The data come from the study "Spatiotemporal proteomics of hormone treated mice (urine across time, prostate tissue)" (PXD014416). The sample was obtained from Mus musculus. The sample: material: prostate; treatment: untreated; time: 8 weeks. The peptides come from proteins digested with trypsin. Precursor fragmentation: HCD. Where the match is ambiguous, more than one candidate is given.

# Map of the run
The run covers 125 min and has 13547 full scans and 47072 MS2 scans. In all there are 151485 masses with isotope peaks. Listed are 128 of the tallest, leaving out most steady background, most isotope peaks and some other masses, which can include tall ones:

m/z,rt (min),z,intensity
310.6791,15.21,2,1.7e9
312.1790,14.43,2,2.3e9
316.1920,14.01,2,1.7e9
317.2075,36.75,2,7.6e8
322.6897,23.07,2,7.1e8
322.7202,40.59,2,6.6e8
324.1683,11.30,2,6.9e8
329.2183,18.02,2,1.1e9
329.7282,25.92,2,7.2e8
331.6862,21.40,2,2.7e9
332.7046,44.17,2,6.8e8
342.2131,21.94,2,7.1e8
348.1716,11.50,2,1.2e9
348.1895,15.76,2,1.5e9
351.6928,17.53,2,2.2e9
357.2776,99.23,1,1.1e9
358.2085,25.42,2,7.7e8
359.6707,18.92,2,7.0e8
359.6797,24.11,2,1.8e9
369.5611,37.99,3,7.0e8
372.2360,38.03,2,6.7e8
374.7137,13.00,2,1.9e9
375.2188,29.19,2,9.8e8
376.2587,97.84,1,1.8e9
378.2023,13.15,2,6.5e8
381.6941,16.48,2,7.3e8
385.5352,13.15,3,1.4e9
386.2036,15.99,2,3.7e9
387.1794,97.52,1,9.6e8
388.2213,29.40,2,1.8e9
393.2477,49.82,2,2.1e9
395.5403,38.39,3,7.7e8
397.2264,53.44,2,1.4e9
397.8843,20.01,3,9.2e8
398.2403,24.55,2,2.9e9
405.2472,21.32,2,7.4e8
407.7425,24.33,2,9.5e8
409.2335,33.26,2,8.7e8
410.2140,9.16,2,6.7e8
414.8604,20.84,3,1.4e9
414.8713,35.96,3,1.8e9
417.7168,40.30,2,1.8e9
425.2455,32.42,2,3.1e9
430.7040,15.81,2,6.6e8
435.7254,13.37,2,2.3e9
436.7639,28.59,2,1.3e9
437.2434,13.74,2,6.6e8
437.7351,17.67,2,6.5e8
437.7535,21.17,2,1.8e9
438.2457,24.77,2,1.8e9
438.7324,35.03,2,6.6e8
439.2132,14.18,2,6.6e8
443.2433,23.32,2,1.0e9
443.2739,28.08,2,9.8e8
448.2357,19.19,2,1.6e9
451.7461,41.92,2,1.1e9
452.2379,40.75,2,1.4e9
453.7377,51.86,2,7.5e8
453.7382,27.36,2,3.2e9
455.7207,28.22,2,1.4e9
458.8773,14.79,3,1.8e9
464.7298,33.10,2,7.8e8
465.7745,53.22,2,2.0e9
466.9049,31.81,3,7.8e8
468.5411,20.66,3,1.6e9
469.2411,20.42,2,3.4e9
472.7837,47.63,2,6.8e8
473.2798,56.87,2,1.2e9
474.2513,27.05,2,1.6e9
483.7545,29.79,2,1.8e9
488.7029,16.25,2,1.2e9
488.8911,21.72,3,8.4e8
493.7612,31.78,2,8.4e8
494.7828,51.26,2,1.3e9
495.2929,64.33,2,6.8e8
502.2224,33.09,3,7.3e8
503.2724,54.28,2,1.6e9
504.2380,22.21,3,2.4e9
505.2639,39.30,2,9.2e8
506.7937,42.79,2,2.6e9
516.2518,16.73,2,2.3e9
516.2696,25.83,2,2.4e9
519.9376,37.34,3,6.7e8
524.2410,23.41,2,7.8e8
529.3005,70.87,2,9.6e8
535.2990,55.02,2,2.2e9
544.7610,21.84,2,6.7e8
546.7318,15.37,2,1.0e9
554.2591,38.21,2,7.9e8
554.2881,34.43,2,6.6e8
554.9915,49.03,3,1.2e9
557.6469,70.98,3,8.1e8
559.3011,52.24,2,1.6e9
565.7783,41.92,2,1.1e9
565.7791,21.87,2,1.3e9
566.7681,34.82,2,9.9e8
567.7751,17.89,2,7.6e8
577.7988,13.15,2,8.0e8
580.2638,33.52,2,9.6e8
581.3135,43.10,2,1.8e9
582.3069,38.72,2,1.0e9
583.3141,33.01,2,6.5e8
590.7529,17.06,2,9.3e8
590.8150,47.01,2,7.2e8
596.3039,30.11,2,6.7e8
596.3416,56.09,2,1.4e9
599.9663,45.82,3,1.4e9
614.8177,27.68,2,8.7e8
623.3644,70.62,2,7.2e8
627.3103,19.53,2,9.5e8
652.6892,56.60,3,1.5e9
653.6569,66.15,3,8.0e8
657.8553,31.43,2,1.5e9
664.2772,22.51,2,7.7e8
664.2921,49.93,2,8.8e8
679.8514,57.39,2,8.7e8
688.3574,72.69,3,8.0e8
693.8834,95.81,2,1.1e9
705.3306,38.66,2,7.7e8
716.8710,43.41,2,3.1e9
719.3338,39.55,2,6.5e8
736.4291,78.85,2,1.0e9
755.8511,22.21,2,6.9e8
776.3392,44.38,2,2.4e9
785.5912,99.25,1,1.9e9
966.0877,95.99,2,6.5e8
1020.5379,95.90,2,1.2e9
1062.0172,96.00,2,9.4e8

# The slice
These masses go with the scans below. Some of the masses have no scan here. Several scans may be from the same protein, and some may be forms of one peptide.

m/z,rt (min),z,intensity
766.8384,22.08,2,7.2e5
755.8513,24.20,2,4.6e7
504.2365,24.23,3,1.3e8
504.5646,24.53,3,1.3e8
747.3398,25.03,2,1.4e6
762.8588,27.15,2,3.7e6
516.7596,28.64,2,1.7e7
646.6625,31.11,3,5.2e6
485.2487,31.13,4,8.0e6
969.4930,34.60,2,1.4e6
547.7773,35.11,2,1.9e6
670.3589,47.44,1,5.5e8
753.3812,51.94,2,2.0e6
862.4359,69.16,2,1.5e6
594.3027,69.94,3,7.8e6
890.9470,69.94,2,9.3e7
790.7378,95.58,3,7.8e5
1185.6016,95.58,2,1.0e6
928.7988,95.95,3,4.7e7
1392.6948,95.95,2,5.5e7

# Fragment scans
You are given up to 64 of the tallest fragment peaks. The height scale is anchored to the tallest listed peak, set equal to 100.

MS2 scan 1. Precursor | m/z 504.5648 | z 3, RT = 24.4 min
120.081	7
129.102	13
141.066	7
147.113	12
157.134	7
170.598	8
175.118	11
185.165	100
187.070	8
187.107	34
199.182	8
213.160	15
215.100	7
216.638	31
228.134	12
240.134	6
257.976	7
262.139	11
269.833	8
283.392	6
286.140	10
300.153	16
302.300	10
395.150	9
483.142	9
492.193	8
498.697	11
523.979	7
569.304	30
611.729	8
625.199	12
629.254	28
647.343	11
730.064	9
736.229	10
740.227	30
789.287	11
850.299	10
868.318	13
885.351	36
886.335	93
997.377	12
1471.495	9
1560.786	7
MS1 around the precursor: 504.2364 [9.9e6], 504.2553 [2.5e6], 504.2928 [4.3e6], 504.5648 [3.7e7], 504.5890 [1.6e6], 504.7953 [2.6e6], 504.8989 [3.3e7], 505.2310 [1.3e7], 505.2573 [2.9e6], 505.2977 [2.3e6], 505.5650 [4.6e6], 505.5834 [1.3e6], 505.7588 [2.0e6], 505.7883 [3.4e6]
Labelled peaks:
147.11: y1 +K
262.14: y2 +D
492.19: y4 +DN[Deamidated]
629.25: y5 +H
789.29: y6 +C[Carbamidomethyl]
395.15: y6++
886.34: y7 +P
213.16: b2 +VL
129.10: y1-H2O
868.32: y7-H2O
997.38: y8-NH3
498.70: y8-H2O++
185.17: a2
187.07: internal AD
228.13: internal VQ
286.14: internal ADV
300.15: internal LAD
740.23: internal PC[Carbamidomethyl]HDN[Deamidated]D
ID: VLADVQPC[Carbamidomethyl]HDN[Deamidated]DK
Estimated probability: 95%

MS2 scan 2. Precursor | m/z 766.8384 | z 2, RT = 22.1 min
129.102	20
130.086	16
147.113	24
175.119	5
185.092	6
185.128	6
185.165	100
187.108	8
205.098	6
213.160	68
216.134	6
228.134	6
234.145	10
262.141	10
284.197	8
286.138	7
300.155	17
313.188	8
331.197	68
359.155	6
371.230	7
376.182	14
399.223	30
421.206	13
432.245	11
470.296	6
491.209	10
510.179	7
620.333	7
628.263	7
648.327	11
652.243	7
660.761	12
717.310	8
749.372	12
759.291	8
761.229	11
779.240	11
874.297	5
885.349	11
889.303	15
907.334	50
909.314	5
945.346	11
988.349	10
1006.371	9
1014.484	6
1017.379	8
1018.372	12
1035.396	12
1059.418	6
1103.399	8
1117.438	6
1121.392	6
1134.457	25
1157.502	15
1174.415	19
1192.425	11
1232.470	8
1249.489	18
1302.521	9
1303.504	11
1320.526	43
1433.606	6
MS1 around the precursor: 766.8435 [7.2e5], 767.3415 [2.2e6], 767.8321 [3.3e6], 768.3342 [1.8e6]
Labelled peaks: none made
ID: no peptide assigned

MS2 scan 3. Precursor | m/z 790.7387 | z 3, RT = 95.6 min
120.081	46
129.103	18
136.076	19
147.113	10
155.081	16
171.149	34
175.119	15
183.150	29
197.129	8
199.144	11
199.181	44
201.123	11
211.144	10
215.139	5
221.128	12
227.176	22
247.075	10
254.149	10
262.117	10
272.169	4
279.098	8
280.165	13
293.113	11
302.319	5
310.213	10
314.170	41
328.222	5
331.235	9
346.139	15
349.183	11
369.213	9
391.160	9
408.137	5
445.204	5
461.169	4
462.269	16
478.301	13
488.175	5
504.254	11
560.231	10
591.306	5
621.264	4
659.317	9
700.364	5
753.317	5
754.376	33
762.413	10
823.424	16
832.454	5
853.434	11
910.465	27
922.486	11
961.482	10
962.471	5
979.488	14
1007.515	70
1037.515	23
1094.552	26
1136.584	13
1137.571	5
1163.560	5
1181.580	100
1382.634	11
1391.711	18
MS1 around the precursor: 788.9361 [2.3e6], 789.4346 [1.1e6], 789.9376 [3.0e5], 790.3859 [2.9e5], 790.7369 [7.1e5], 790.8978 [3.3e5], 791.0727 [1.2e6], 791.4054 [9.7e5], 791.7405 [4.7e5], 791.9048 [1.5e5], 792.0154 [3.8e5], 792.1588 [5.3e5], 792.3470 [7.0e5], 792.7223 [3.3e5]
Labelled peaks:
175.12: y1 +R
349.18: y3 +SS
462.27: y4 +L
591.31: y5 +E
754.38: y6 +Y
853.43: y7 +V
910.47: y8 +G
1007.52: y9 +P
504.25: y9++
1094.55: y10 +S
1181.58: y11 +S
1391.71: y13 +PI
227.18: b2 +LI
328.22: b3 +T
979.49: b9
1163.56: y11-H2O
310.21: b3-H2O
700.36: b7-H2O
961.48: b9-H2O
962.47: b9-NH3
199.18: a2
155.08: internal PG
183.15: internal PI-CO
197.13: internal IT-H2O
201.12: internal IS
211.14: internal PI
215.14: internal IT
254.15: internal PGV
262.12: internal FN
293.11: internal YE
391.16: internal FDGA
120.08: immonium F
136.08: immonium Y
ID: LITFDGAFNPISSPGVYELSSR
Estimated probability: 99%

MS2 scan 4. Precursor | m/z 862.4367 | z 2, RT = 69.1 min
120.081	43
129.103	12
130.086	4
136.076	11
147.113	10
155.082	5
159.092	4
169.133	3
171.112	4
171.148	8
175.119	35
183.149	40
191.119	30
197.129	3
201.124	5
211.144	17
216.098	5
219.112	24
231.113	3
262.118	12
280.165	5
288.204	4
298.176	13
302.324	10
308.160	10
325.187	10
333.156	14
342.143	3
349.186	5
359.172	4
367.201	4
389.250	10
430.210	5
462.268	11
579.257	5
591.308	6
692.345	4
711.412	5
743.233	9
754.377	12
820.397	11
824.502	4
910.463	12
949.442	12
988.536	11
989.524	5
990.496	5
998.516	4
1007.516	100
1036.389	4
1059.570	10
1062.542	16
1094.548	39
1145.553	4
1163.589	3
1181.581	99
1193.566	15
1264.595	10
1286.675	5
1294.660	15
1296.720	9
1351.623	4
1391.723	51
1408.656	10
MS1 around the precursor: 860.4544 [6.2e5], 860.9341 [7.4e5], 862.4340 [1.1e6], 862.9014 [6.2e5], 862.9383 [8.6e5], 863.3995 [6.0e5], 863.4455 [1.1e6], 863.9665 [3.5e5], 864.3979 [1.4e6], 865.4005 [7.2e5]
Compared with scan 3, this peptide measures about 646.34 Da lighter. Shared peaks include scan 3's y4, y5, y6, y8, y9, y10, y11 and y13. Shifted by that mass: scan 3's b9 to 333.16 (b3 here).
Labelled peaks:
175.12: y1 +R
349.19: y3 +SS
462.27: y4 +L
591.31: y5 +E
754.38: y6 +Y
910.46: y8 +GV
1007.52: y9 +P
1094.55: y10 +S
1181.58: y11 +S
1294.66: y12 +I
1391.72: y13 +P
219.11: b2 +AF
333.16: b3 +N
430.21: b4 +P
990.50: y9-NH3
1163.59: y11-H2O
191.12: a2
155.08: internal PG
183.15: internal PI-CO
201.12: internal IS
211.14: internal PI
262.12: internal FN
280.17: internal PIS-H2O
298.18: internal PIS
325.19: internal NPI
359.17: internal FNP
120.08: immonium F
136.08: immonium Y
ID: AFNPISSPGVYELSSR
Estimated probability: 99%

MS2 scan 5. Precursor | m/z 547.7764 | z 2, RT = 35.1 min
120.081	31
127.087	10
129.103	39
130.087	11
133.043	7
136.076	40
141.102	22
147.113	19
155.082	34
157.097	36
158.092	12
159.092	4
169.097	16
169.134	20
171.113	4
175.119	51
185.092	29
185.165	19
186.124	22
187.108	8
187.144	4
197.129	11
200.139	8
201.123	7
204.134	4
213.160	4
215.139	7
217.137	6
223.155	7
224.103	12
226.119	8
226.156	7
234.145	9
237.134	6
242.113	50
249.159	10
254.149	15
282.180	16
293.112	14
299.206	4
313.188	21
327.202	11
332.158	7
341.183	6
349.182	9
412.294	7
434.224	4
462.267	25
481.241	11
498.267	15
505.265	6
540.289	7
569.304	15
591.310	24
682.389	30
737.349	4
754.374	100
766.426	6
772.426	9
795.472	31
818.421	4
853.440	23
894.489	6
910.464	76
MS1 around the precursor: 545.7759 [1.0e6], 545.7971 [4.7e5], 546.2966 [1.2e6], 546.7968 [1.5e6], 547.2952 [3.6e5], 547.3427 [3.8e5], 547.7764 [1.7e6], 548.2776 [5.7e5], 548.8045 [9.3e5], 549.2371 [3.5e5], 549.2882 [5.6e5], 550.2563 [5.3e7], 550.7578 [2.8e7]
Relative to scan 4, this peptide measures about 629.32 Da lighter. Shared peaks include that scan's y1, y3, y4, y5, y6 and y8.
Labelled peaks:
175.12: y1 +R
349.18: y3 +SS
462.27: y4 +L
591.31: y5 +E
754.37: y6 +Y
853.44: y7 +V
910.46: y8 +G
185.09: b2 +SP
242.11: b3 +G
341.18: b4 +V
158.09: y1-NH3
332.16: y3-NH3
737.35: y6-NH3
224.10: b3-H2O
157.10: a2
313.19: a4
127.09: internal PG-CO
155.08: internal PG
201.12: internal LS
254.15: internal PGV
293.11: internal YE
505.27: internal VYEL
136.08: immonium Y
ID: SPGVYELSSR
Estimated probability: 99%

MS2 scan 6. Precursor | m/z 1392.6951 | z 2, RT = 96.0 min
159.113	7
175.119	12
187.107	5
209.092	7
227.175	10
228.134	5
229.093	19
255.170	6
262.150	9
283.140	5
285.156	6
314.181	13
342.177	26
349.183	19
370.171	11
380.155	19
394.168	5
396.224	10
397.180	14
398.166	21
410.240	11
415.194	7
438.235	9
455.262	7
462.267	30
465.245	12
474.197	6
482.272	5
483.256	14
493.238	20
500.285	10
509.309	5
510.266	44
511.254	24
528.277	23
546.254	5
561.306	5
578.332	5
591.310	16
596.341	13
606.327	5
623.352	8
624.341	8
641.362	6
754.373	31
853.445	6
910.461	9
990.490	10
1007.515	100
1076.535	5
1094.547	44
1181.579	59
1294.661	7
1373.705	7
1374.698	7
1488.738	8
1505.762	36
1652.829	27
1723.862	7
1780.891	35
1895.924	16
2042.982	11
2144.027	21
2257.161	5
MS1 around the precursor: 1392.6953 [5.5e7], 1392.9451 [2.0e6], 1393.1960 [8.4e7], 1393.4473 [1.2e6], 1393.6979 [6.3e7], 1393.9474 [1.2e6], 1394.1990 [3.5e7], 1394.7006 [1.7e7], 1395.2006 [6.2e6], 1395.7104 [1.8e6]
Against scan 3, the neutral mass is about 414.18 Da heavier. Recurring here: scan 3's y4, y5, y6, y7, y8, y9, y10 and y11. Moved by the same mass: scan 3's b2 to 641.36 (b7 here).
Labelled peaks:
175.12: y1 +R
262.15: y2 +S
349.18: y3 +S
462.27: y4 +L
591.31: y5 +E
754.37: y6 +Y
853.45: y7 +V
910.46: y8 +G
1007.52: y9 +P
1094.55: y10 +S
1181.58: y11 +S
1294.66: y12 +I
1505.76: y14 +NP
1652.83: y15 +F
1723.86: y16 +A
1780.89: y17 +G
1895.92: y18 +D
2042.98: y19 +F
2144.03: y20 +T
187.11: b2 +SV
415.19: b5 +GGN
528.28: b6 +L
641.36: b7 +I
990.49: y9-NH3
1076.54: y10-H2O
1373.71: y13-H2O
1374.70: y13-NH3
1488.74: y14-NH3
283.14: b4-H2O
397.18: b5-H2O
398.17: b5-NH3
510.27: b6-H2O
511.25: b6-NH3
623.35: b7-H2O
624.34: b7-NH3
159.11: a2
500.29: a6
227.18: internal LI
228.13: internal NL
229.09: internal GGN
285.16: internal GNL
342.18: internal GGNL
546.25: internal PGVYE
ID: SVGGNLITFDGAFNPISSPGVYELSSR
Estimated probability: 99%

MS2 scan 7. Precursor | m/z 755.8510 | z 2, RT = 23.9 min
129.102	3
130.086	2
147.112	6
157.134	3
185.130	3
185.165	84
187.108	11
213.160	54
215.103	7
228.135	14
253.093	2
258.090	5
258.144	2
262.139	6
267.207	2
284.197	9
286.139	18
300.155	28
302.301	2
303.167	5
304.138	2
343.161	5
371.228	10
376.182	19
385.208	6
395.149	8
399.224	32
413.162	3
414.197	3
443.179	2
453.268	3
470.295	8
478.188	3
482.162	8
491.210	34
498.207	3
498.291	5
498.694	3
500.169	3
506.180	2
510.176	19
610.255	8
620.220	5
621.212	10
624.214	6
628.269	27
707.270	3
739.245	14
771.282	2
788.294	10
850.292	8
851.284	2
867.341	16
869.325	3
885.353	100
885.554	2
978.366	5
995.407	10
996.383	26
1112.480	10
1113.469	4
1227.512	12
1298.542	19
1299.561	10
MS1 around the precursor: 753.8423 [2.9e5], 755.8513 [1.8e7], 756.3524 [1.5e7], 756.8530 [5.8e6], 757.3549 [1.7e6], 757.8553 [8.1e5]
Against scan 1, the neutral mass is about 0.99 Da lighter. Shared peaks include that scan's b2, y1 and y2. Shifted by that mass: that scan's y4 to 491.21, y5 to 628.27, y6 to 788.29, y7 to 885.35.
Labelled peaks:
147.11: y1 +K
262.14: y2 +D
376.18: y3 +N
491.21: y4 +D
628.27: y5 +H
788.29: y6 +C[Carbamidomethyl]
885.35: y7 +P
443.18: y7++
1112.48: y9 +VQ
1227.51: y10 +D
1298.54: y11 +A
213.16: b2 +VL
284.20: b3 +A
399.22: b4 +D
498.29: b5 +V
129.10: y1-H2O
130.09: y1-NH3
610.26: y5-H2O
867.34: y7-H2O
995.41: y8-H2O
996.38: y8-NH3
498.21: y8-H2O++
498.69: y8-NH3++
185.17: a2
371.23: a4
470.30: a5
157.13: internal LA-CO
185.13: internal LA
187.11: internal DV-CO
215.10: internal DV
228.14: internal VQ
253.09: internal HD
258.09: internal PC[Carbamidomethyl]
286.14: internal ADV
300.16: internal LAD
343.16: internal DVQ
395.15: internal PC[Carbamidomethyl]H
414.20: internal ADVQ
482.16: internal HDND
510.18: internal PC[Carbamidomethyl]HD
739.25: internal PC[Carbamidomethyl]HDND
ID: VLADVQPC[Carbamidomethyl]HDNDK
Estimated probability: 99%

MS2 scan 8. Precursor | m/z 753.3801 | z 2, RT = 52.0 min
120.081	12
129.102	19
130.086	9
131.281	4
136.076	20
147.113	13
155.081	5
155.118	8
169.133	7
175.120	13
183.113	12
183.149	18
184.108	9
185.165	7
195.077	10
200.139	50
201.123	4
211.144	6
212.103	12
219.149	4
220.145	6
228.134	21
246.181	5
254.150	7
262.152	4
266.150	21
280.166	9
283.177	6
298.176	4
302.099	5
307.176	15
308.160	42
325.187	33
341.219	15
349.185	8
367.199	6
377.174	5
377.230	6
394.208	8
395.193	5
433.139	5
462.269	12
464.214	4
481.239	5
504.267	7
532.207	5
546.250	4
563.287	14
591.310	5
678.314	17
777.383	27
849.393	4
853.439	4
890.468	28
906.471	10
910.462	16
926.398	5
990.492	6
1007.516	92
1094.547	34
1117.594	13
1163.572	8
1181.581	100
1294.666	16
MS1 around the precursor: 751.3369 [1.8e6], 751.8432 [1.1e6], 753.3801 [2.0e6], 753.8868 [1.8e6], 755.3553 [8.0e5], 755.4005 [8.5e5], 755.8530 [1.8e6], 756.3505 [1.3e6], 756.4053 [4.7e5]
Compared with scan 4, the neutral mass is about 218.11 Da lighter. The peaks in common include scan 4's y3, y4, y5, y8, y9, y10, y11 and y12. Moved by the same mass: that scan's b4 to 212.10 (b2 here).
Labelled peaks:
175.12: y1 +R
262.15: y2 +S
349.19: y3 +S
462.27: y4 +L
591.31: y5 +E
853.44: y7 +VY
910.46: y8 +G
1007.52: y9 +P
504.27: y9++
1094.55: y10 +S
1181.58: y11 +S
1294.67: y12 +I
212.10: b2 +NP
325.19: b3 +I
990.49: y9-NH3
1163.57: y11-H2O
195.08: b2-NH3
307.18: b3-H2O
308.16: b3-NH3
394.21: b4-H2O
395.19: b4-NH3
481.24: b5-H2O
184.11: a2
155.08: internal PG
183.11: internal IS-H2O
183.15: internal PI-CO
201.12: internal IS
211.14: internal PI
254.15: internal PGV
280.17: internal PIS-H2O
298.18: internal PIS
136.08: immonium Y
ID: NPISSPGVYELSSR
Estimated probability: 99%

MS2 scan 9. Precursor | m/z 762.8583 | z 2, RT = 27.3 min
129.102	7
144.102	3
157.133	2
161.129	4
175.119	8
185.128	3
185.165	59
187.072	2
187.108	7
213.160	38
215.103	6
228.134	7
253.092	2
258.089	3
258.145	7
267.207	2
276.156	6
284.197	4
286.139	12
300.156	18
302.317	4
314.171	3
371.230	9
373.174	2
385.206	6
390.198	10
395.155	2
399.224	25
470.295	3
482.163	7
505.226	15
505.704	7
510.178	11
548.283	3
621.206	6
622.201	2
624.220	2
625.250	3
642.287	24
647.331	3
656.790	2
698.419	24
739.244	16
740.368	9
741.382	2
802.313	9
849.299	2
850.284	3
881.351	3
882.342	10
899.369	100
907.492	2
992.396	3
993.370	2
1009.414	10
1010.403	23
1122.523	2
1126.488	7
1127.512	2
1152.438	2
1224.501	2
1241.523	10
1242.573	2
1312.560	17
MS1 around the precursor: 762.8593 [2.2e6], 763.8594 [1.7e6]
Labelled peaks: none made
ID: no confident match

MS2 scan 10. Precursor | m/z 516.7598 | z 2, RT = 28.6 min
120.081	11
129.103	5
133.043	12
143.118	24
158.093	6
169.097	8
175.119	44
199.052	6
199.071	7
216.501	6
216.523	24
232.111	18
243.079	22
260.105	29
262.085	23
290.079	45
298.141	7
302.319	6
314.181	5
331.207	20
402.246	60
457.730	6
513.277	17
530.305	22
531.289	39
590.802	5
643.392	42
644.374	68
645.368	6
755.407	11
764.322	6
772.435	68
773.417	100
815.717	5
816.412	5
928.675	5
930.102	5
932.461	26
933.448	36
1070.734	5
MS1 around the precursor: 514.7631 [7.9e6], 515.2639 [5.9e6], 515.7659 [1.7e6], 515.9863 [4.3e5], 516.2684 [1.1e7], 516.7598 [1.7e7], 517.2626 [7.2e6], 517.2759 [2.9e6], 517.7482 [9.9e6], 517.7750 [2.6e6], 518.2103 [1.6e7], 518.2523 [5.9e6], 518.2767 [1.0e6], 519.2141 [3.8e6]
Labelled peaks:
175.12: y1 +R
331.21: y3 +GV
402.25: y4 +A
531.29: y5 +Q[Deamidated]
644.37: y6 +I
773.42: y7 +E
933.45: y8 +C[Carbamidomethyl]
260.11: b2 +VC[Carbamidomethyl]
158.09: y1-NH3
314.18: y3-NH3
755.41: y7-H2O
232.11: a2
262.09: internal C[Carbamidomethyl]E-CO
290.08: internal C[Carbamidomethyl]E
133.04: immonium C(cam)
ID: VC[Carbamidomethyl]EIQ[Deamidated]AGVR
Estimated probability: 95%

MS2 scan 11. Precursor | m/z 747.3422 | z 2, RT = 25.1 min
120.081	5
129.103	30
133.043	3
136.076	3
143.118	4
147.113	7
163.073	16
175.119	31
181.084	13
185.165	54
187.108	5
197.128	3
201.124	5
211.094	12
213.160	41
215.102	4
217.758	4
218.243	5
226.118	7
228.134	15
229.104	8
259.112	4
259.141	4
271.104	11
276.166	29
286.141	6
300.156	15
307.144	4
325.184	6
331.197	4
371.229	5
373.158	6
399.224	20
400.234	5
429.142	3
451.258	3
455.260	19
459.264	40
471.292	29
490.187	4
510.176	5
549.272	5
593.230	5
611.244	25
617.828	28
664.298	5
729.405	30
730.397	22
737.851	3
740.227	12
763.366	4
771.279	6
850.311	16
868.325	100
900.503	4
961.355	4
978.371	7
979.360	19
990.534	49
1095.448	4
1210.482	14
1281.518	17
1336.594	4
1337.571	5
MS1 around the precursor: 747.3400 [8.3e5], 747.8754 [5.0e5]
Compared with scan 7, the neutral mass is about 17.02 Da lighter. Shared peaks include that scan's b2, b4 and y1. Shifted by that mass: scan 7's y5 to 611.24, y6 to 771.28, y7 to 868.33, y9 to 1095.45, y10 to 1210.48.
Labelled peaks:
147.11: y1 +K
611.24: y5
771.28: y6 +C[Carbamidomethyl]
868.33: y7 +P
1095.45: y9 +VQ
1210.48: y10 +D
1281.52: y11 +A
213.16: b2 +VL
399.22: b4 +AD
129.10: y1-H2O
593.23: y5-H2O
850.31: y7-H2O
978.37: y8-H2O
979.36: y8-NH3
490.19: y8-NH3++
185.17: a2
371.23: a4
286.14: internal ADV
300.16: internal LAD
325.18: internal VQP
510.18: internal PC[Carbamidomethyl]HD
133.04: immonium C(cam)
ID: VLADVQPC[Carbamidomethyl]HDN[Ammonia-loss]DK
Estimated probability: 70%

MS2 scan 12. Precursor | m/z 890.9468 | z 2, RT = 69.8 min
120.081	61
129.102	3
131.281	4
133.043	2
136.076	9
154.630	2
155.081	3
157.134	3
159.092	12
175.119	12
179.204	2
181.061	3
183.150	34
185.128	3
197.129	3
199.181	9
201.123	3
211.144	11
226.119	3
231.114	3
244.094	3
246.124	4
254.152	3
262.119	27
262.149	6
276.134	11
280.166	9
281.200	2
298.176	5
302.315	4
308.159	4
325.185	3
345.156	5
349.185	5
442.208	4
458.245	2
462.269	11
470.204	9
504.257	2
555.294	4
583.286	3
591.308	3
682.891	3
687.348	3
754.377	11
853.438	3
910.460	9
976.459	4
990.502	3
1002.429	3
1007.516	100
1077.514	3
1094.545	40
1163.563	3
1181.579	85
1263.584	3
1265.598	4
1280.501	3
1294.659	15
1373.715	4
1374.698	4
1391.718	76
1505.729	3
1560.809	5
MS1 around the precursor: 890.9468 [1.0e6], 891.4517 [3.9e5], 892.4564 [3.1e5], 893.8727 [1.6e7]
Relative to scan 4, this peptide measures about 57.02 Da heavier. The peaks in common include that scan's y5, y6, y8, y9, y10, y11, y12 and y13. Shifted by that mass: that scan's b2 to 276.13 (b3 here).
Labelled peaks:
175.12: y1 +R
262.15: y2 +S
349.19: y3 +S
462.27: y4 +L
591.31: y5 +E
754.38: y6 +Y
853.44: y7 +V
910.46: y8 +G
1007.52: y9 +P
504.26: y9++
1094.55: y10 +S
1181.58: y11 +S
1294.66: y12 +I
1391.72: y13 +P
276.13: b3 +GAF
687.35: b7
990.50: y9-NH3
1077.51: y10-NH3
1163.56: y11-H2O
1373.72: y13-H2O
1374.70: y13-NH3
470.20: b5-NH3
583.29: b6-NH3
155.08: internal PG
183.15: internal PI-CO
201.12: internal IS
211.14: internal PI
254.15: internal PGV
262.12: internal FN
280.17: internal PIS-H2O
298.18: internal PIS
325.19: internal NPI
120.08: immonium F
136.08: immonium Y
ID: GAFNPISSPGVYELSSR
Estimated probability: 99%

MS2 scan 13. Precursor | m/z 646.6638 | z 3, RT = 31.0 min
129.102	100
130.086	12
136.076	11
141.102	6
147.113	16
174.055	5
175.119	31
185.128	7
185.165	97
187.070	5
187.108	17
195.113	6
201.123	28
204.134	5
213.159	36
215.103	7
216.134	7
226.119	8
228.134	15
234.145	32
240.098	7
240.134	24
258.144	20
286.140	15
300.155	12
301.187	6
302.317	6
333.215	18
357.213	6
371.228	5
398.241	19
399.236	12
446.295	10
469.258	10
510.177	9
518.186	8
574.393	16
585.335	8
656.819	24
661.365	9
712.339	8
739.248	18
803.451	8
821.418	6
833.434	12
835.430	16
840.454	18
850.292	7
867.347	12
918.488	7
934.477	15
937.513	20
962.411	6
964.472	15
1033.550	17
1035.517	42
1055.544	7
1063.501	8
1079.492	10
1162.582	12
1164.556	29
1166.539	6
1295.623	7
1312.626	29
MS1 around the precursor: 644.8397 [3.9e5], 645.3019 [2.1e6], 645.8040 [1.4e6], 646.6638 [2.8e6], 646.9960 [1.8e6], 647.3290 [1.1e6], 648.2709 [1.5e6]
Against scan 7, the neutral mass is about 427.28 Da heavier. Shared peaks include scan 7's b2 and y1. Shifted by that mass, divided by the ion's charge: that scan's y3 to 803.45 (y7 here), y4 to 918.49 (y8 here), y5 to 1055.54 (y9 here), y7 to 1312.63 (y11 here), y7++ to 656.82 (y11++ here).
Labelled peaks:
147.11: y1 +K
234.15: y2 +S
333.22: y3 +V
446.30: y4 +I
574.39: y5 +K
803.45: y7 +ND
918.49: y8 +D
1055.54: y9 +H
1312.63: y11 +PC[Carbamidomethyl]
656.82: y11++
213.16: b2 +VL
129.10: y1-H2O
130.09: y1-NH3
216.13: y2-H2O
1295.62: y11-NH3
712.34: y12-NH3++
185.17: a2
286.14: internal ADV
300.16: internal LAD
357.21: internal DKI
510.18: internal PC[Carbamidomethyl]HD
739.25: internal PC[Carbamidomethyl]HDND
ID: VLADVQPC[Carbamidomethyl]HDNDKIVSK
Estimated probability: 99%

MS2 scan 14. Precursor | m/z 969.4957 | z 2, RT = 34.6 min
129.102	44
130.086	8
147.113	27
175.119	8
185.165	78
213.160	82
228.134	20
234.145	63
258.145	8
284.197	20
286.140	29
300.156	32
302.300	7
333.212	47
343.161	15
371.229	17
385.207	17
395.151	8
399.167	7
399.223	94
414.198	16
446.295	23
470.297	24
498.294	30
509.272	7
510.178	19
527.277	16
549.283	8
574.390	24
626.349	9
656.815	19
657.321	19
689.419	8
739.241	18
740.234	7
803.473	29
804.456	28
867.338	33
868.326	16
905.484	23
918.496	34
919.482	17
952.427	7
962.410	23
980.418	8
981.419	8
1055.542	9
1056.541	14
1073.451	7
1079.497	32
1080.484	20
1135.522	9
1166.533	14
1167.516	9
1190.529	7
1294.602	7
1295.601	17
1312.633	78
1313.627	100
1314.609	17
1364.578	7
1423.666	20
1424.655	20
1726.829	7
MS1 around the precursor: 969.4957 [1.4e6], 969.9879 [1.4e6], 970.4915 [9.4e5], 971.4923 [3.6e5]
The same neutral mass as scan 13, at another charge, but 4 min later. Shared peaks include that scan's y2, y3, y4, y5, y8, y9, y11 and y11++.
Labelled peaks:
147.11: y1 +K
234.15: y2 +S
333.21: y3 +V
446.30: y4 +I
574.39: y5 +K
689.42: y6 +D
803.47: y7 +N
918.50: y8 +D
1055.54: y9 +H
1312.63: y11 +PC[Carbamidomethyl]
656.82: y11++
213.16: b2 +VL
284.20: b3 +A
399.22: b4 +D
498.29: b5 +V
626.35: b6 +Q
1135.52: b10
1364.58: b12 +ND
129.10: y1-H2O
130.09: y1-NH3
1294.60: y11-H2O
1295.60: y11-NH3
1423.67: y12-NH3
185.17: a2
371.23: a4
470.30: a5
228.13: internal VQ
286.14: internal ADV
300.16: internal LAD
343.16: internal DVQ
395.15: internal PC[Carbamidomethyl]H
414.20: internal ADVQ
510.18: internal PC[Carbamidomethyl]HD
739.24: internal PC[Carbamidomethyl]HDND
657.32: y11++ isotope
1313.63: y11 isotope
ID: VLADVQPC[Carbamidomethyl]HDNDKIVSK
Estimated probability: 90%

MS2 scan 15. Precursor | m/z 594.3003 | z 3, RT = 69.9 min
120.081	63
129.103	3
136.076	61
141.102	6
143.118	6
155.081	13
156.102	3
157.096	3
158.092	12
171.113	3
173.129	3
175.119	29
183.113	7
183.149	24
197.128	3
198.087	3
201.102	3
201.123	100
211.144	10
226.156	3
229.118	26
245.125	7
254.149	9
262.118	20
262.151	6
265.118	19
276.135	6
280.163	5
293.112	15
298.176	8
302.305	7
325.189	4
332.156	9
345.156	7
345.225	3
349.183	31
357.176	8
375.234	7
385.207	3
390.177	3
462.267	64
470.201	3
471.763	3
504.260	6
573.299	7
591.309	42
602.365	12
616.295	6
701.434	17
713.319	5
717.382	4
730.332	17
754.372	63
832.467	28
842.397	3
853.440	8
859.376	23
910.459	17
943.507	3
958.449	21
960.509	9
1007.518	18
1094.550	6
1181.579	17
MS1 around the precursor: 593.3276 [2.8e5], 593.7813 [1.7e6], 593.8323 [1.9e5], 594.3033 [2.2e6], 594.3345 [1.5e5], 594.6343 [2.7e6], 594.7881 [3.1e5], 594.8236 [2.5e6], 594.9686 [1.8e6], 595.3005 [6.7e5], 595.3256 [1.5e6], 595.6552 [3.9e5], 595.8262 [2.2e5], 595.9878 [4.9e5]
The same neutral mass as scan 12, at another charge and at about the same time. Recurring here: scan 12's y5, y6, y7, y8, y9, y9++, y10 and y11.
Labelled peaks:
175.12: y1 +R
262.15: y2 +S
349.18: y3 +S
462.27: y4 +L
591.31: y5 +E
754.37: y6 +Y
853.44: y7 +V
910.46: y8 +G
1007.52: y9 +P
504.26: y9++
1094.55: y10 +S
1181.58: y11 +S
276.14: b3 +GAF
390.18: b4 +N
158.09: y1-NH3
245.13: y2-NH3
332.16: y3-NH3
573.30: y5-H2O
470.20: b5-NH3
129.10: internal GV-CO
155.08: internal PG
157.10: internal GV
173.13: internal IS-CO
183.11: internal IS-H2O
183.15: internal PI-CO
201.12: internal IS
211.14: internal PI
254.15: internal PGV
262.12: internal FN
265.12: internal YE-CO
280.16: internal PIS-H2O
293.11: internal YE
298.18: internal PIS
325.19: internal NPI
385.21: internal PISS
120.08: immonium F
136.08: immonium Y
ID: GAFNPISSPGVYELSSR
Estimated probability: 99%

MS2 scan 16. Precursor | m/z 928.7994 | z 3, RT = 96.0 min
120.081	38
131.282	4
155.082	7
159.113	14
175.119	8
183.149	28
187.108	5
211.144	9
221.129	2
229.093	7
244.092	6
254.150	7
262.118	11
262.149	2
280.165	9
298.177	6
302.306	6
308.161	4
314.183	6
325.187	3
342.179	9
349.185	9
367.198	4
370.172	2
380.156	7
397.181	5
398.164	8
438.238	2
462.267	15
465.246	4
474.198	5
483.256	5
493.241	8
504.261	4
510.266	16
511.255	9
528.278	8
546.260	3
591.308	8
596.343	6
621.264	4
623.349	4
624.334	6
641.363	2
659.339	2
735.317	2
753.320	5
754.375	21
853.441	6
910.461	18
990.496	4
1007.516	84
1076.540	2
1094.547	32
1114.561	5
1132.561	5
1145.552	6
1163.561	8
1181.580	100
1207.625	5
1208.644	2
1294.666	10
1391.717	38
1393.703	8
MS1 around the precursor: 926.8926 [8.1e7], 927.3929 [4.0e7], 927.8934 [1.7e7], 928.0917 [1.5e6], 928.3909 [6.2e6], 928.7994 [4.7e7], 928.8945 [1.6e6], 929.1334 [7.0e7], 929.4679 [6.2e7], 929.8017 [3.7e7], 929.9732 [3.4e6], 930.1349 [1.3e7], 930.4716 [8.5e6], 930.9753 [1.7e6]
Same neutral mass as scan 6, in a different charge state and at about the same time. Shared peaks include that scan's y5, y6, y7, y8, y9, y10, y11 and y12.
Labelled peaks:
175.12: y1 +R
262.15: y2 +S
349.19: y3 +S
462.27: y4 +L
591.31: y5 +E
754.38: y6 +Y
853.44: y7 +V
910.46: y8 +G
1007.52: y9 +P
504.26: y9++
1094.55: y10 +S
1181.58: y11 +S
1294.67: y12 +I
1391.72: y13 +P
187.11: b2 +SV
528.28: b6
641.36: b7 +I
1132.56: b12
990.50: y9-NH3
1076.54: y10-H2O
1163.56: y11-H2O
397.18: b5-H2O
398.16: b5-NH3
510.27: b6-H2O
511.26: b6-NH3
623.35: b7-H2O
624.33: b7-NH3
1114.56: b12-H2O
159.11: a2
155.08: internal PG
183.15: internal PI-CO
211.14: internal PI
229.09: internal GGN
244.09: internal DGA
254.15: internal PGV
262.12: internal FN
280.17: internal PIS-H2O
298.18: internal PIS
325.19: internal NPI
342.18: internal GGNL
546.26: internal PGVYE
659.34: internal PGVYEL
120.08: immonium F
ID: SVGGNLITFDGAFNPISSPGVYELSSR
Estimated probability: 99%

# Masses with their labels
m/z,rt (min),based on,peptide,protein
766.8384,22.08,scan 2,no label,-
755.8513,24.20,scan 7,VLADVQPC[Carbamidomethyl]HDNDK,Fcgbpl1
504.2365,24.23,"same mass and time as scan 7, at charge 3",VLADVQPC[Carbamidomethyl]HDNDK,Fcgbpl1
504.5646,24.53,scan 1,VLADVQPC[Carbamidomethyl]HDN[Deamidated]DK,Fcgbpl1
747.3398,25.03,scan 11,VLADVQPC[Carbamidomethyl]HDN[Ammonia-loss]DK (uncertain),"Fcgbpl1, if the peptide is right"
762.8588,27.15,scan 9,no label,-
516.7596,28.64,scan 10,VC[Carbamidomethyl]EIQ[Deamidated]AGVR,Fcgbpl1
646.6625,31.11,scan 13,VLADVQPC[Carbamidomethyl]HDNDKIVSK,Fcgbpl1
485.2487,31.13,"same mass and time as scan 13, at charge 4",VLADVQPC[Carbamidomethyl]HDNDKIVSK,Fcgbpl1
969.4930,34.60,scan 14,VLADVQPC[Carbamidomethyl]HDNDKIVSK,Fcgbpl1
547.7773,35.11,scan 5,SPGVYELSSR,Fcgbpl1
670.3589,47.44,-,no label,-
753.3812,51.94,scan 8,NPISSPGVYELSSR,Fcgbpl1
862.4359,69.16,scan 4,AFNPISSPGVYELSSR,Fcgbpl1
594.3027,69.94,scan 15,GAFNPISSPGVYELSSR,Fcgbpl1
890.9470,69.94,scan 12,GAFNPISSPGVYELSSR,Fcgbpl1
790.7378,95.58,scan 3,LITFDGAFNPISSPGVYELSSR,Fcgbpl1
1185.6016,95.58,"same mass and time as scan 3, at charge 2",LITFDGAFNPISSPGVYELSSR,Fcgbpl1
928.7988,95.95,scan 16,SVGGNLITFDGAFNPISSPGVYELSSR,Fcgbpl1
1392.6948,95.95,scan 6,SVGGNLITFDGAFNPISSPGVYELSSR,Fcgbpl1

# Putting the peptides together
- Scans 1, 3, 4, 5, 6, 7, 8, 10, 12, 13, 14, 15 and 16: 9 peptides of Mucin-2 (Fcgbpl1, E9PVG8). These scans cover residues 2394-2402, 2414-2440 and 2453-2469 of its 2581 residues. Scan 11 may belong here too.